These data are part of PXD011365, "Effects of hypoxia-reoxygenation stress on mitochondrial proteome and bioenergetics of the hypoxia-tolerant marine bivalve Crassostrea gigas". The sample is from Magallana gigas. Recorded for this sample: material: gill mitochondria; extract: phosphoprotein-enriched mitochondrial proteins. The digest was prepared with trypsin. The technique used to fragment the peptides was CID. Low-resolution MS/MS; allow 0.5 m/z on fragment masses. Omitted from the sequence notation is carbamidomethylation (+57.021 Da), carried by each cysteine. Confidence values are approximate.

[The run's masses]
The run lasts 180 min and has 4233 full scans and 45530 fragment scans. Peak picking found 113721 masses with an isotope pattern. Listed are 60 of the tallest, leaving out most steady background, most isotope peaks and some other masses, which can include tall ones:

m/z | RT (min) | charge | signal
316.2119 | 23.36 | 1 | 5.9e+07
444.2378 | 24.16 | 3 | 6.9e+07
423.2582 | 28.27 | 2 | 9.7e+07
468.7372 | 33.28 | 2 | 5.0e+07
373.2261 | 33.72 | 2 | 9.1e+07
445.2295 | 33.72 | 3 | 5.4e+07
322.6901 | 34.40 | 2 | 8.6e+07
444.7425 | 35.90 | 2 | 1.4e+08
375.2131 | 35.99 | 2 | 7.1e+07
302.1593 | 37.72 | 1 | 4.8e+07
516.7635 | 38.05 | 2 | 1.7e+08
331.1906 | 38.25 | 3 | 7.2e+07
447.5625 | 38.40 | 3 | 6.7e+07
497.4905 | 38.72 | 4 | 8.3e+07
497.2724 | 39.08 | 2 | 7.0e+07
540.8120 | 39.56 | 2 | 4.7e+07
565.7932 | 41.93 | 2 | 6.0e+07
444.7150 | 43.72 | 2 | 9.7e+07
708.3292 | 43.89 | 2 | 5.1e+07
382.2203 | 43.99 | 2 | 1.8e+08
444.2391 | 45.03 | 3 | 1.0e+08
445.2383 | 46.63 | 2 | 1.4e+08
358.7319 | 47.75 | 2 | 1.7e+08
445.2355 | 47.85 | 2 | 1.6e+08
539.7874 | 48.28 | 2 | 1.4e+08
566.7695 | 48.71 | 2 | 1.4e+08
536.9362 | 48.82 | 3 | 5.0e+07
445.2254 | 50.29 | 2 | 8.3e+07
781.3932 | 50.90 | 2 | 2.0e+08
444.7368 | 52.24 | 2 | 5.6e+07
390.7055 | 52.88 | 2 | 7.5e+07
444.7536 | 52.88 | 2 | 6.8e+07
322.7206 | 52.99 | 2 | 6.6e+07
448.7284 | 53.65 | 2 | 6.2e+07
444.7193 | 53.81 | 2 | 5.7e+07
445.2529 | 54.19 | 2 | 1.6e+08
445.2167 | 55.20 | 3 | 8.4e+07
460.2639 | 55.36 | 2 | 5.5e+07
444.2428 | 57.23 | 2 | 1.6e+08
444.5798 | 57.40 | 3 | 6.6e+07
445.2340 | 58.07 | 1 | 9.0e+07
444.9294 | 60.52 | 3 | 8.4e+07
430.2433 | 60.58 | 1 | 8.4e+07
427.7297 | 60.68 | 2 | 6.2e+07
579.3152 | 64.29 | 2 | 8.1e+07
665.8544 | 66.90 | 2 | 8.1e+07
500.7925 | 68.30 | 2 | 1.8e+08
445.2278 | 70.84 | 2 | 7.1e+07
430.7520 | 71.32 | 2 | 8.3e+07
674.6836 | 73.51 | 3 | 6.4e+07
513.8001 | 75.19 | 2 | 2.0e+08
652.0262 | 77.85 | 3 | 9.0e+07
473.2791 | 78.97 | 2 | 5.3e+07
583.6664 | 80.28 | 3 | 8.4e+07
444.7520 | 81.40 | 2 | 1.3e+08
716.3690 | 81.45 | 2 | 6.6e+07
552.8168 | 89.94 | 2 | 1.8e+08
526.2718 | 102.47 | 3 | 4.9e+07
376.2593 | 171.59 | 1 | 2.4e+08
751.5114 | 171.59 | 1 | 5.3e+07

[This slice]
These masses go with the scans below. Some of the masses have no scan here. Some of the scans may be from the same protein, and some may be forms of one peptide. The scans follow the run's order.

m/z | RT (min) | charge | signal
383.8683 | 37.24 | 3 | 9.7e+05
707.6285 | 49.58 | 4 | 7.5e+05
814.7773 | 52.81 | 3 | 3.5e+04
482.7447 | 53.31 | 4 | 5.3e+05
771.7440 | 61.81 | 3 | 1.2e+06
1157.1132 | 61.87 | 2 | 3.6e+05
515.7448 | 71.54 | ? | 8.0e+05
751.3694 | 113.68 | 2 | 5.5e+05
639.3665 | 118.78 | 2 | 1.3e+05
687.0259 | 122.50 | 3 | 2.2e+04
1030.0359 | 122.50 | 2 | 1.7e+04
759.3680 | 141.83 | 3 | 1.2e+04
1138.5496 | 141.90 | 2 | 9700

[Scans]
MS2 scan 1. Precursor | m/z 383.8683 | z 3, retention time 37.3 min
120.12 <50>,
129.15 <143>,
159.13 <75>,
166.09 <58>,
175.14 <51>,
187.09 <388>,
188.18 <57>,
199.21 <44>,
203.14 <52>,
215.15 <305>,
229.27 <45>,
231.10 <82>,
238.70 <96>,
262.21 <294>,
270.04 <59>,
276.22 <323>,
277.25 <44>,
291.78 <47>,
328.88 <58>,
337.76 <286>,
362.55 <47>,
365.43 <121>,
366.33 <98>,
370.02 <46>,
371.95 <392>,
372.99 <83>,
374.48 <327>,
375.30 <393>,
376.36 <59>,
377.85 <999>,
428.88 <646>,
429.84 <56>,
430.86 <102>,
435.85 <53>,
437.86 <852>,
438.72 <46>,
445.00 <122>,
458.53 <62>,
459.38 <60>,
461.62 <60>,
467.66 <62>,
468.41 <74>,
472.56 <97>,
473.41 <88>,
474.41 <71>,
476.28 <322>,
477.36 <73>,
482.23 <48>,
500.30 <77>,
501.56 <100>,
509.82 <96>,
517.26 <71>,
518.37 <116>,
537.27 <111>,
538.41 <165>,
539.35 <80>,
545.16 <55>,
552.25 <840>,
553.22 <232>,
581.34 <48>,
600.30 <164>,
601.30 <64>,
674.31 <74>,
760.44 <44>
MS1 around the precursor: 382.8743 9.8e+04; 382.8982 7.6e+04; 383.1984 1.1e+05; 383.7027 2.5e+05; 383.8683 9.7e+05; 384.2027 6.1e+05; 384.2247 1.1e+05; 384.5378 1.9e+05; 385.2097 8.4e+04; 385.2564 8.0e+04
Rank 1: FKPGDETLSR - firm, 99%
Identified fragments: 175.14 y1; 187.09 b3(2+); 238.70 y4(2+); 262.21 y2; 276.22 b2; 337.76 b6(2+); 375.30 y3; 376.36 y3 M+1; 377.85 p-H2O(3+); 437.86 y8(2+); 445.00 b8(2+); 476.28 y4; 477.36 y4 M+1; 545.16 b5; 674.31 b6

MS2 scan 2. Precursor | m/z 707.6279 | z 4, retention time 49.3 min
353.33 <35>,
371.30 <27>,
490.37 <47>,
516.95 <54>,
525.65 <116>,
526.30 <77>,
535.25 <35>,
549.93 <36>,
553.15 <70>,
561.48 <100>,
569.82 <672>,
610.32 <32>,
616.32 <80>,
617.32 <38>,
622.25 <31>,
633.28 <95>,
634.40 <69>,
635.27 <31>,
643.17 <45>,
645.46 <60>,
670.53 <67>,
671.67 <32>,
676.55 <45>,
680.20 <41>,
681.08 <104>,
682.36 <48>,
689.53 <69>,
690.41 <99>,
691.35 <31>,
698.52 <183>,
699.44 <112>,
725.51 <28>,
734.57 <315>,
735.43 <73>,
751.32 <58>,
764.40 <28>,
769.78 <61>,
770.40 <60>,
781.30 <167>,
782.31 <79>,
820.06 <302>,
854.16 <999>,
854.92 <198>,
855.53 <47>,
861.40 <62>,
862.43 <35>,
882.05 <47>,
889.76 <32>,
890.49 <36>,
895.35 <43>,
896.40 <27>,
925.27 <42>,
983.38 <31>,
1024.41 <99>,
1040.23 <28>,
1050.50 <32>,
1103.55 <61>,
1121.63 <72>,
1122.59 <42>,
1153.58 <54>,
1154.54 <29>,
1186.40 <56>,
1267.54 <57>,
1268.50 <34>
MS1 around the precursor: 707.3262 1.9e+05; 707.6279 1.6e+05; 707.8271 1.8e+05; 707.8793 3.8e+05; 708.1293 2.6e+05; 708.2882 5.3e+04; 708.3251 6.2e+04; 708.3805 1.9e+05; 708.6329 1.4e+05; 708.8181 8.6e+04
Rank 1: LASVPSGGPAAAAAPAAGAPAAAPAEAKKEEK - good, 90%
Identified fragments: 371.30 b4; 525.65 b13(2+); 561.48 b14(2+); 569.82 y18(3+); 645.46 b16(2+); 681.08 b17(2+); 734.57 y15(2+); 820.06 y28(3+) or b21-H2O(2+); 854.16 y18(2+); 861.40 y7; 862.43 y7 M+1; 890.49 b11-H2O; 1050.50 b13; 1103.55 b14-H2O; 1121.63 b14; 1122.59 b14 M+1; 1153.58 y11-H2O; 1154.54 y11-H2O M+1

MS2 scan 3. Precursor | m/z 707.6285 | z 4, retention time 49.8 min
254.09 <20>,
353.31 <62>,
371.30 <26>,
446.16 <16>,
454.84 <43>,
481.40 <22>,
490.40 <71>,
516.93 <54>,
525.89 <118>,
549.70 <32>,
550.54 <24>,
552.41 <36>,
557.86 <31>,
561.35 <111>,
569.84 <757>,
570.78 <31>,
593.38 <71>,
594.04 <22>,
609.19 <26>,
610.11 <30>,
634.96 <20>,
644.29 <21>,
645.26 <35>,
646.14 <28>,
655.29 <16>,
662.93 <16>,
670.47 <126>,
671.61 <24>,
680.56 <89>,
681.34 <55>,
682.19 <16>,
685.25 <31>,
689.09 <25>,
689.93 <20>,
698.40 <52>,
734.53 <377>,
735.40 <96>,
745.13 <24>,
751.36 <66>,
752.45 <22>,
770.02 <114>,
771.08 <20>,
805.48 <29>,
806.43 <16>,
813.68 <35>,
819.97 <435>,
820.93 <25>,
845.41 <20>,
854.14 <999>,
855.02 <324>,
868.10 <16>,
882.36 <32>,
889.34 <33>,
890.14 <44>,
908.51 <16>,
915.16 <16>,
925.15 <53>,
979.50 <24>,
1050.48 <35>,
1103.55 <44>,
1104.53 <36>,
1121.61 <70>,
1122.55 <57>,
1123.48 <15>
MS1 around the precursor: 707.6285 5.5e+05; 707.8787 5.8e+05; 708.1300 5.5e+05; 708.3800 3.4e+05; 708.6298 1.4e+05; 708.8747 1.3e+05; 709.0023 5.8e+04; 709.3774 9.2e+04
Same precursor as scan 2. Recurring here: scan 2's b4, b13, b13(2+), b14, b14(2+), y15(2+), y18(2+) and y18(3+).
Rank 1: LASVPSGGPAAAAAPAAGAPAAAPAEAKKEEK - good, 90%
Identified fragments: 353.31 b4-H2O; 371.30 b4; 525.89 b13(2+); 561.35 b14(2+); 569.84 y18(3+); 670.47 y13(2+); 680.56 b17(2+); 734.53 y15(2+); 745.13 b19(2+); 770.02 y16(2+); 805.48 y17(2+); 819.97 y28(3+) or b21-H2O(2+); 854.14 y18(2+); 908.51 b11; 925.15 y20(2+); 979.50 b12; 1050.48 b13; 1103.55 b14-H2O; 1104.53 b14-H2O M+1; 1121.61 b14; 1122.55 b14 M+1

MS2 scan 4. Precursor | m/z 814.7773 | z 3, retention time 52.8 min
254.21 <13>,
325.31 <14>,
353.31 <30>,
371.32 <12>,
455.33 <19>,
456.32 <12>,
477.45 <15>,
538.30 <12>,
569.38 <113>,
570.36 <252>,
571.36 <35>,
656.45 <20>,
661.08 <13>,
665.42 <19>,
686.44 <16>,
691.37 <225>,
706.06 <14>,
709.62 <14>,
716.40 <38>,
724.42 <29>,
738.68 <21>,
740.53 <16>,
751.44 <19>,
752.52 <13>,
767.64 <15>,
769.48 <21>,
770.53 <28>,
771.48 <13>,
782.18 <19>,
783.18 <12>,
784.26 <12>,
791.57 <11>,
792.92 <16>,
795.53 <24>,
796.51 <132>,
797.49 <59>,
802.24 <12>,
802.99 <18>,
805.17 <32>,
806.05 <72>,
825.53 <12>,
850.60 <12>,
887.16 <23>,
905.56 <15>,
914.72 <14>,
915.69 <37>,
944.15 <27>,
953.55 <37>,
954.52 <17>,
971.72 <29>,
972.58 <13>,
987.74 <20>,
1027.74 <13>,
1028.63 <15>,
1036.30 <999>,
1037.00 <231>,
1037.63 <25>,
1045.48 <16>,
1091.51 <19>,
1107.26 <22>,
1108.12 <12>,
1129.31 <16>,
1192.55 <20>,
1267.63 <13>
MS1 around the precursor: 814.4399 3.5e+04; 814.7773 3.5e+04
Rank 1: LASVPSGGPAAAAAPAAGAPAAAPAEAKK with an M+1 precursor - good, 90%
Identified fragments: 353.31 b4-H2O; 691.37 y25(3+); 887.16 y21(2+); 915.69 y22(2+); 944.15 y23(2+); 953.55 y10; 954.52 y10 M+1; 987.74 y24(2+); 1036.30 y25(2+)

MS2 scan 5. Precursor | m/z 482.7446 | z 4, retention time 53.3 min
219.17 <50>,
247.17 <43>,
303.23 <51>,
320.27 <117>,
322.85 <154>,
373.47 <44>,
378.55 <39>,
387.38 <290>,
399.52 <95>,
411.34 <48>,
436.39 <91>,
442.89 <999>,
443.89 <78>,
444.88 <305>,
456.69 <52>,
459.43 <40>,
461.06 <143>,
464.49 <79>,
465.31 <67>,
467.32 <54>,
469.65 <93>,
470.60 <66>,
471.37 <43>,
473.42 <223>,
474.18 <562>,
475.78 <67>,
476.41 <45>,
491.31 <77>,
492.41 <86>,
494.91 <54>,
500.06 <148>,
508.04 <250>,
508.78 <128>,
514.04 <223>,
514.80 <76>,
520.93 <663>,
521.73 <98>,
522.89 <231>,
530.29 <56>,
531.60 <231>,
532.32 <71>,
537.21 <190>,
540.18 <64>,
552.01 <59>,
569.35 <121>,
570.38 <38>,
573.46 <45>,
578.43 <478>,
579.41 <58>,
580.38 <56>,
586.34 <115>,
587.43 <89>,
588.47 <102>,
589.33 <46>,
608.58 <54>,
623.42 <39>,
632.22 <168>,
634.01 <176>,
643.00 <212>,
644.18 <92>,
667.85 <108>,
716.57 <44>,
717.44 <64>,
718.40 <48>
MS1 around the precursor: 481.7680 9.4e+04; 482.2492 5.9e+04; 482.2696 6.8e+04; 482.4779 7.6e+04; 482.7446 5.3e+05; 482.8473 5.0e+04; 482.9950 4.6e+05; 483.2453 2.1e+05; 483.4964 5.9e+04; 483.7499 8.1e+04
Rank 1: YRPLNEDGVSSEGIVHR - firm, 99%
Identified fragments: 320.27 b2; 387.38 b6(2+); 411.34 y3; 442.89 y8(2+); 444.88 b7(2+); 473.42 b8(2+); 492.41 y9(2+); 520.93 y10(2+); 522.89 b9(2+); 530.29 b4; 537.21 y15(3+); 578.43 y11(2+); 643.00 y12(2+)

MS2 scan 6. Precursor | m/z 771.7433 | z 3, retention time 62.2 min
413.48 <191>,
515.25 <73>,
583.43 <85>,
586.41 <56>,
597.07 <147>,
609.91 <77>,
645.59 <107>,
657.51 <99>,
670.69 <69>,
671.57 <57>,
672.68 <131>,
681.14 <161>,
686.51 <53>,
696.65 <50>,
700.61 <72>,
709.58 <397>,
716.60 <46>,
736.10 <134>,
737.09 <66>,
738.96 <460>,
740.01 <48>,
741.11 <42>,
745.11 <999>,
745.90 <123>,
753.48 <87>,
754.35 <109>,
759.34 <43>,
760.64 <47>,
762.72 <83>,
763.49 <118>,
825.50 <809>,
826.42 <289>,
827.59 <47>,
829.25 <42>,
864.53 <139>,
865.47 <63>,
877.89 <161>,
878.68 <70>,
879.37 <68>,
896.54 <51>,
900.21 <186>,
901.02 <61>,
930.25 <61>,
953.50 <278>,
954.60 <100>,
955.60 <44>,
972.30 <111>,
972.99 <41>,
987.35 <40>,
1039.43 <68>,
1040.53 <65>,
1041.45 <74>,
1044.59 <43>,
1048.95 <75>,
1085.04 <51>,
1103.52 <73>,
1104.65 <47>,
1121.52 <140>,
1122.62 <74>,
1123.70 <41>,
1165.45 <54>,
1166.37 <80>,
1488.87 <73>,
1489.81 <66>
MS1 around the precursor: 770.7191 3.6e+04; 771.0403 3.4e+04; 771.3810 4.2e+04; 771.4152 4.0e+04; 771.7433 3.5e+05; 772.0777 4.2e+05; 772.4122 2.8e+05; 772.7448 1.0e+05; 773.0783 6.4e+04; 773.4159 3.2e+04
Relative to scan 2, the neutral mass is about 514.27 Da lighter. Shared peaks include scan 2's b14, b16(2+) and b17(2+). Shifted by that mass, divided by the ion's charge: that scan's y18(2+) to 597.07 (y14(2+) here).
Rank 1: LASVPSGGPAAAAAPAAGAPAAAPAEAK - good, 90%
Identified fragments: 413.48 y9(2+); 515.25 y5; 586.41 y6; 597.07 y14(2+); 609.91 b15(2+); 645.59 b16(2+); 657.51 y7; 681.14 b17(2+); 709.58 b18(2+); 736.10 b19-H2O(2+); 738.96 y18(2+); 745.11 b19(2+); 825.50 y9; 826.42 y9 M+1; 829.25 b21(2+); 864.53 b22(2+); 896.54 y10; 900.21 b23(2+); 953.50 y11; 954.60 y11 M+1; 972.30 y24(2+); 1121.52 b14; 1122.62 b14 M+1; 1488.87 b19; 1489.81 b19 M+1

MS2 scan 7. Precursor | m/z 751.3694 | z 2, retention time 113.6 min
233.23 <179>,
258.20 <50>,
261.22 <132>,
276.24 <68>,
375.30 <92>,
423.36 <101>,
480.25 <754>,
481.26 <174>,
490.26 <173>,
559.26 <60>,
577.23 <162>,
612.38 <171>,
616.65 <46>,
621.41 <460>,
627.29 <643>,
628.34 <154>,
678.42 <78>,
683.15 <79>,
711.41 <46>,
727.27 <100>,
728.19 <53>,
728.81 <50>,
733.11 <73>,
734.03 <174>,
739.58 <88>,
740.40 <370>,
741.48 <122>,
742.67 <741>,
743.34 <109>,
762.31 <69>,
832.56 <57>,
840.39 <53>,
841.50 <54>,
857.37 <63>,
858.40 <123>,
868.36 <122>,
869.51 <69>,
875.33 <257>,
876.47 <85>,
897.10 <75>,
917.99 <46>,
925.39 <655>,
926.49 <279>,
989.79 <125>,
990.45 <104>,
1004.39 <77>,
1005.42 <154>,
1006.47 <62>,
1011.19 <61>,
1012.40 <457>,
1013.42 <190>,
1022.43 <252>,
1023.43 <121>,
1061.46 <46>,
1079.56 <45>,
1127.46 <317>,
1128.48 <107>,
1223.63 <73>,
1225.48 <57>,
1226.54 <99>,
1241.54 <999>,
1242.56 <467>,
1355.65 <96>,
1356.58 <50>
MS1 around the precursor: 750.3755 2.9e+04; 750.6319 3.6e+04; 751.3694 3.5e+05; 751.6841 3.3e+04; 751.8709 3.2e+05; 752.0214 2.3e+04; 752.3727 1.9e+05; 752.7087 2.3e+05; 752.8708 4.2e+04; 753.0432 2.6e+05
Rank 1: FINDSGQLFGFEK - firm, 99%
Identified fragments: 233.23 a2; 258.20 y2-H2O; 261.22 b2; 276.24 y2; 375.30 b3; 423.36 y3; 480.25 y4; 481.26 y4 M+1; 490.26 b4; 559.26 b5-H2O; 577.23 b5; 612.38 y11-H2O(2+); 621.41 y11(2+); 627.29 y5; 628.34 y5 M+1; 740.40 y6; 741.48 y6 M+1; 742.67 p-H2O(2+); 743.34 p-NH3(2+); 762.31 b7; 857.37 b8-H2O; 858.40 b8-NH3; 868.36 y7; 869.51 y7 M+1; 875.33 b8; 876.47 b8 M+1; 925.39 y8; 926.49 y8 M+1; 1004.39 b9-H2O; 1005.42 b9-NH3; 1006.47 b9-NH3 M+1; 1012.40 y9; 1013.42 y9 M+1; 1022.43 b9; 1023.43 b9 M+1; 1061.46 b10-H2O; 1079.56 b10; 1127.46 y10; 1128.48 y10 M+1; 1223.63 y11-H2O; 1226.54 b11; 1241.54 y11; 1242.56 y11 M+1; 1355.65 b12; 1356.58 b12 M+1

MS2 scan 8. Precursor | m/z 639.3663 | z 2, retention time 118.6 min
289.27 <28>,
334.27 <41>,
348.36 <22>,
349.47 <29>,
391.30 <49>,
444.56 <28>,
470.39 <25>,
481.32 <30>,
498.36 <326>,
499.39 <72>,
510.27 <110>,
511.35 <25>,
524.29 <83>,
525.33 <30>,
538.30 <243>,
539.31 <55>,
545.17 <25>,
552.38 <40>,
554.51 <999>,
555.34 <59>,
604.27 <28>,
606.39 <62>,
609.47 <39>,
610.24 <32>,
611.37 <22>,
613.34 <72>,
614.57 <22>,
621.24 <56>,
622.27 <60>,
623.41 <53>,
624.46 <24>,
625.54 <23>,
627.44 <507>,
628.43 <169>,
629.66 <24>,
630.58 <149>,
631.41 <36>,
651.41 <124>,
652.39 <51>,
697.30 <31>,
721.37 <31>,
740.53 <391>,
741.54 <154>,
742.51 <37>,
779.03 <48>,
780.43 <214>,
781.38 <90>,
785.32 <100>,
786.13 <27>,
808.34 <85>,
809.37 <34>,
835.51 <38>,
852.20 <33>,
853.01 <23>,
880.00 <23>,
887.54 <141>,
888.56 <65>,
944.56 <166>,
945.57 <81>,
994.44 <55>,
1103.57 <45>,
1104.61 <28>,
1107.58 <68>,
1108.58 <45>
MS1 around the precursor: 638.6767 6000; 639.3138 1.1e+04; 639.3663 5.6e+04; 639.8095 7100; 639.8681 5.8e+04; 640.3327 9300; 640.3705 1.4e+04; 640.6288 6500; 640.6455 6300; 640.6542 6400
Rank 1: AVYGFIEPLIR - firm, 99%
Identified fragments: 334.27 b3; 391.30 b4; 481.32 y4-NH3; 498.36 y4; 499.39 y4 M+1; 510.27 a5; 538.30 b5; 539.31 b5 M+1; 554.51 y9(2+); 609.47 y5-H2O; 627.44 y5; 628.43 y5 M+1; 630.58 p-H2O(2+); 651.41 b6; 652.39 b6 M+1; 740.53 y6; 741.54 y6 M+1; 780.43 b7; 781.38 b7 M+1; 887.54 y7; 888.56 y7 M+1; 944.56 y8; 945.57 y8 M+1; 1103.57 b10; 1104.61 b10 M+1; 1107.58 y9; 1108.58 y9 M+1

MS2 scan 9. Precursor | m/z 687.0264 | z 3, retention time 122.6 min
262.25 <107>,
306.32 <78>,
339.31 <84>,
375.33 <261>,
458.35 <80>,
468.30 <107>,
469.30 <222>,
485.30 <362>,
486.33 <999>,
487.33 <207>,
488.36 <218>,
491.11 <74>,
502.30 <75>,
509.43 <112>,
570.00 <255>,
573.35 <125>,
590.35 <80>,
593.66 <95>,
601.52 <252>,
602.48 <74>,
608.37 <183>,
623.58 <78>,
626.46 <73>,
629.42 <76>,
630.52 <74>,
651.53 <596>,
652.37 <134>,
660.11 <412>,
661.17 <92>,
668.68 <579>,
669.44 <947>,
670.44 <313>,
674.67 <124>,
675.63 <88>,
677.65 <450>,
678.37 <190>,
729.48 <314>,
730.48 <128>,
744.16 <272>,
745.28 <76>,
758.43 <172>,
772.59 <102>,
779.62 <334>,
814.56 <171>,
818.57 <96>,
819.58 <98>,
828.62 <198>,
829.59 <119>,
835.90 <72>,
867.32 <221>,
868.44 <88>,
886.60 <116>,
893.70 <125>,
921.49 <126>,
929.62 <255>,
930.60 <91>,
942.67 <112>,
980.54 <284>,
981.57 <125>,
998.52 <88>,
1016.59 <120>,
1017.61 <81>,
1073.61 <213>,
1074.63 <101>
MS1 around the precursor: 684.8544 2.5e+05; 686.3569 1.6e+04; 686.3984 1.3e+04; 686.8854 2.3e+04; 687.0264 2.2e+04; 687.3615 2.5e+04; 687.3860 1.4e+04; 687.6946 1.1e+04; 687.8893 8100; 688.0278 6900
Rank 1: DCIIAGQYPVQGAGIDLIR - firm, 99%
Identified fragments: 502.30 b4; 570.00 y11(2+); 573.35 b5; 623.58 b11(2+); 629.42 y5; 651.53 y12(2+); 669.44 y6-NH3; 670.44 y6-NH3 M+1; 678.37 b13-H2O(2+); 744.16 y14(2+); 758.43 b7; 772.59 b15(2+); 779.62 y15(2+); 814.56 y8; 835.90 y16(2+); 886.60 b17(2+); 921.49 b8; 942.67 y9

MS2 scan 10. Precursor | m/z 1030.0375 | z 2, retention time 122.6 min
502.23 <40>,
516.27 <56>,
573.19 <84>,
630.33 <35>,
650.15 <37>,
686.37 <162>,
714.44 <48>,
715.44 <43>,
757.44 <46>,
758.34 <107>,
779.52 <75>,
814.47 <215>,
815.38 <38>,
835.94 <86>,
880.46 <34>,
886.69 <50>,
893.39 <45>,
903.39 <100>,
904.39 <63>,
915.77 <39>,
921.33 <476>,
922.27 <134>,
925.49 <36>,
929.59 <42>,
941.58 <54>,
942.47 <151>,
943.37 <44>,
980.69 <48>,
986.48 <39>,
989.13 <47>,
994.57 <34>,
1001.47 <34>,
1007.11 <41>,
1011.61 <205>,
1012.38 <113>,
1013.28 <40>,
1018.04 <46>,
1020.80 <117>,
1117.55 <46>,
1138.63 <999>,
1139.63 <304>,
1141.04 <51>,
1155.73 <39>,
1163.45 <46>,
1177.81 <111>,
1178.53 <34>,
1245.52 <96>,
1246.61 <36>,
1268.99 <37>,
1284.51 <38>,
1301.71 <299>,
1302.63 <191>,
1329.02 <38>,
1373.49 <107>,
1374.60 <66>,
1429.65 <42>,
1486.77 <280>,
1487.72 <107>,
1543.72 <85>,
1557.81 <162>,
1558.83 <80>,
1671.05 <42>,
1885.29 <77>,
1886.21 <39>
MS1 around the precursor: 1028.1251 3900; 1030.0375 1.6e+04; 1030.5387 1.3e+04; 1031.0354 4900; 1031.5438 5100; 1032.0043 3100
The same neutral mass as scan 9, in a different charge state and at about the same time. The peaks in common include scan 9's b4, b5, b7, b8, y8, y9, y15(2+) and y16(2+).
Rank 1: DCIIAGQYPVQGAGIDLIR - firm, 99%
Identified fragments: 502.23 b4; 516.27 y4; 573.19 b5; 630.33 b6; 686.37 y6; 757.44 y7; 758.34 b7; 779.52 y15(2+); 814.47 y8; 815.38 y8 M+1; 835.94 y16(2+); 893.39 a8; 903.39 b8-H2O; 921.33 b8; 922.27 b8 M+1; 925.49 y9-NH3; 942.47 y9; 943.37 y9 M+1; 1001.47 b9-NH3; 1020.80 p-H2O(2+); 1117.55 b10; 1138.63 y11; 1139.63 y11 M+1; 1245.52 b11; 1246.61 b11 M+1; 1284.51 b12-H2O; 1301.71 y12; 1373.49 b13; 1374.60 b13 M+1; 1429.65 y13; 1486.77 y14; 1487.72 y14 M+1; 1543.72 b15; 1557.81 y15; 1558.83 y15 M+1

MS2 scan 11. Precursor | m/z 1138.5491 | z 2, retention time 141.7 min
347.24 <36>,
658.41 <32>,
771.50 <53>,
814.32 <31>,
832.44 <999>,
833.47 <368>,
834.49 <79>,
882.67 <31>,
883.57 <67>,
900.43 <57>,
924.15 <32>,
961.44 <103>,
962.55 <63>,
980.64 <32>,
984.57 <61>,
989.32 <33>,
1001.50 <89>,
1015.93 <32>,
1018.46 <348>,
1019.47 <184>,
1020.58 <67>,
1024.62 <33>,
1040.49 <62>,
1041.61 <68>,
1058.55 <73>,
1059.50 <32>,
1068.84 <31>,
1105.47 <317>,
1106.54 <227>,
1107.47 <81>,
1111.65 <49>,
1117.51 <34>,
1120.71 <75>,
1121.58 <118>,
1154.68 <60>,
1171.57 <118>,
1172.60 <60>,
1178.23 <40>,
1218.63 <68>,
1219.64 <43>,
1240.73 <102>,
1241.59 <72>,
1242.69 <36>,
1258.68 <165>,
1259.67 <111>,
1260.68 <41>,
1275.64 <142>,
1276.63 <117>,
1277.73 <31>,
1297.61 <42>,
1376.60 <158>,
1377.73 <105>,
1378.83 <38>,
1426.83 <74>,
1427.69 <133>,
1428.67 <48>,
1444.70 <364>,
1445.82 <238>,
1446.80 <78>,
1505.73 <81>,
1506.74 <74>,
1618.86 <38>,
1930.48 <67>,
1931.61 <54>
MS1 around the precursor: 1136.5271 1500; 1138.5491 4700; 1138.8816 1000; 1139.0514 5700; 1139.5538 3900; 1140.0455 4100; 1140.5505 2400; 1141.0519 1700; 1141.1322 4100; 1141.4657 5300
Rank 1: DIALNMLETGLSGEPCEVTAR - firm, 99%
Identified fragments: 347.24 y3; 658.41 b6; 771.50 b7; 814.32 y7-H2O; 832.44 y7; 833.47 y7 M+1; 883.57 b8-NH3; 900.43 b8; 961.44 y8; 962.55 y8 M+1; 984.57 b9-NH3; 1001.50 b9; 1018.46 y9; 1019.47 y9 M+1; 1024.62 y19(2+); 1040.49 b10-H2O; 1041.61 b10-NH3; 1058.55 b10; 1059.50 b10 M+1; 1105.47 y10; 1106.54 y10 M+1; 1154.68 b11-NH3; 1171.57 b11; 1172.60 b11 M+1; 1218.63 y11; 1219.64 y11 M+1; 1240.73 b12-H2O; 1258.68 b12; 1259.67 b12 M+1; 1275.64 y12; 1276.63 y12 M+1; 1297.61 b13-H2O; 1376.60 y13; 1377.73 y13 M+1; 1426.83 b14-H2O; 1427.69 b14-NH3; 1428.67 b14-NH3 M+1; 1444.70 b14; 1445.82 b14 M+1; 1505.73 y14; 1506.74 y14 M+1; 1618.86 y15

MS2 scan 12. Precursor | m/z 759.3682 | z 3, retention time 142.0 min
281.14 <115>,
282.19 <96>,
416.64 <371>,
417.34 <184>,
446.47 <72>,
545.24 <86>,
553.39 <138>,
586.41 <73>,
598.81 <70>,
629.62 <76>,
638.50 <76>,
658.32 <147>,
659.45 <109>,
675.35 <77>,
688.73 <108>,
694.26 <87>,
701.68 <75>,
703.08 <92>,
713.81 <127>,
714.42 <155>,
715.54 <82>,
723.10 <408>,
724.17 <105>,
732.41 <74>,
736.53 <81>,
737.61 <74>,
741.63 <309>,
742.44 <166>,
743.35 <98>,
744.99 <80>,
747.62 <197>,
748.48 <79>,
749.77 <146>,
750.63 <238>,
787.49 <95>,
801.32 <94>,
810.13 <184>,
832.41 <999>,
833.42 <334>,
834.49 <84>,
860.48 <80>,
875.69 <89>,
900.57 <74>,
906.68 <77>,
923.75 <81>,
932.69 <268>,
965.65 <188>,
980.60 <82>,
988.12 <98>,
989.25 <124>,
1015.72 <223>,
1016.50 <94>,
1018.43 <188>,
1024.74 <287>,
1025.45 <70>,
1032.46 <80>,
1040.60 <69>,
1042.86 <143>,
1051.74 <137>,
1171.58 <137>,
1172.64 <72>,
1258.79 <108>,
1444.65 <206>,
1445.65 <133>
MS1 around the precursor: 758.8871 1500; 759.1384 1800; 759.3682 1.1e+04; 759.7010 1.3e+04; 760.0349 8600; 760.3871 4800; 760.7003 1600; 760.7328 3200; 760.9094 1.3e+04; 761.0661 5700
The same neutral mass as scan 11, at another charge and at about the same time. The peaks in common include scan 11's b6, b8, b11, b14, y7, y9 and y19(2+).
Rank 1: DIALNMLETGLSGEPCEVTAR - firm, 99%
Identified fragments: 416.64 y7(2+); 553.39 y10(2+); 586.41 b11(2+); 638.50 y12(2+); 658.32 b6; 688.73 y13(2+); 713.81 b14-H2O(2+); 723.10 b14(2+); 810.13 y15(2+); 832.41 y7; 833.42 y7 M+1; 875.69 y16(2+); 900.57 b8; 932.69 y17(2+); 965.65 b18(2+); 989.25 y18(2+); 1018.43 y9; 1024.74 y19(2+); 1040.60 b10-H2O; 1051.74 b20(2+); 1171.58 b11; 1172.64 b11 M+1; 1444.65 b14; 1445.65 b14 M+1

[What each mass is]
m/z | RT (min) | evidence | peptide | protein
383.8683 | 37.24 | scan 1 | FKPGDETLSR | Uncharacterized protein (A0A8W8M4A4)
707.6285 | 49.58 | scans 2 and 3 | LASVPSGGPAAAAAPAAGAPAAAPAEAKKEEK | Large ribosomal subunit protein P2 (A0A8W8KFA2)
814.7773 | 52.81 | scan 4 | LASVPSGGPAAAAAPAAGAPAAAPAEAKK with an M+1 precursor | Large ribosomal subunit protein P2 (A0A8W8KFA2)
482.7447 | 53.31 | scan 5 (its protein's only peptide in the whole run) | YRPLNEDGVSSEGIVHR | Cysteine-rich motor neuron 1 protein (A0A8W8LQ27) (rests on one peptide)
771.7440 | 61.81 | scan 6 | LASVPSGGPAAAAAPAAGAPAAAPAEAK | Large ribosomal subunit protein P2 (A0A8W8KFA2)
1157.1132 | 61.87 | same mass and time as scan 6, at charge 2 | LASVPSGGPAAAAAPAAGAPAAAPAEAK | Large ribosomal subunit protein P2 (A0A8W8KFA2)
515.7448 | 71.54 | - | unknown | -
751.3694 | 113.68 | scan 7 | FINDSGQLFGFEK | Uncharacterized protein (A0A8W8M4A4)
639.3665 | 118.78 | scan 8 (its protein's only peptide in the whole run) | AVYGFIEPLIR | Uncharacterized protein (A0A8W8JG43) (rests on one peptide)
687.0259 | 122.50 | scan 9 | DCIIAGQYPVQGAGIDLIR | protein-tyrosine-phosphatase (K1QG63)
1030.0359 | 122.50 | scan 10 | DCIIAGQYPVQGAGIDLIR | protein-tyrosine-phosphatase (K1QG63)
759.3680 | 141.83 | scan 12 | DIALNMLETGLSGEPCEVTAR | Large ribosomal subunit protein uL29m (K1RCJ5)
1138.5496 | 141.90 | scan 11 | DIALNMLETGLSGEPCEVTAR | Large ribosomal subunit protein uL29m (K1RCJ5)

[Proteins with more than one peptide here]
- Scans 1 and 7: 2 peptides of Uncharacterized protein (A0A8W8M4A4, Magallana gigas). These scans cover residues 211-220 and 437-449 of its 516 residues.
- Scans 2, 3, 4 and 6: 3 peptides of Large ribosomal subunit protein P2 (A0A8W8KFA2, Magallana gigas). These scans cover residues 62-93 of its 111 residues.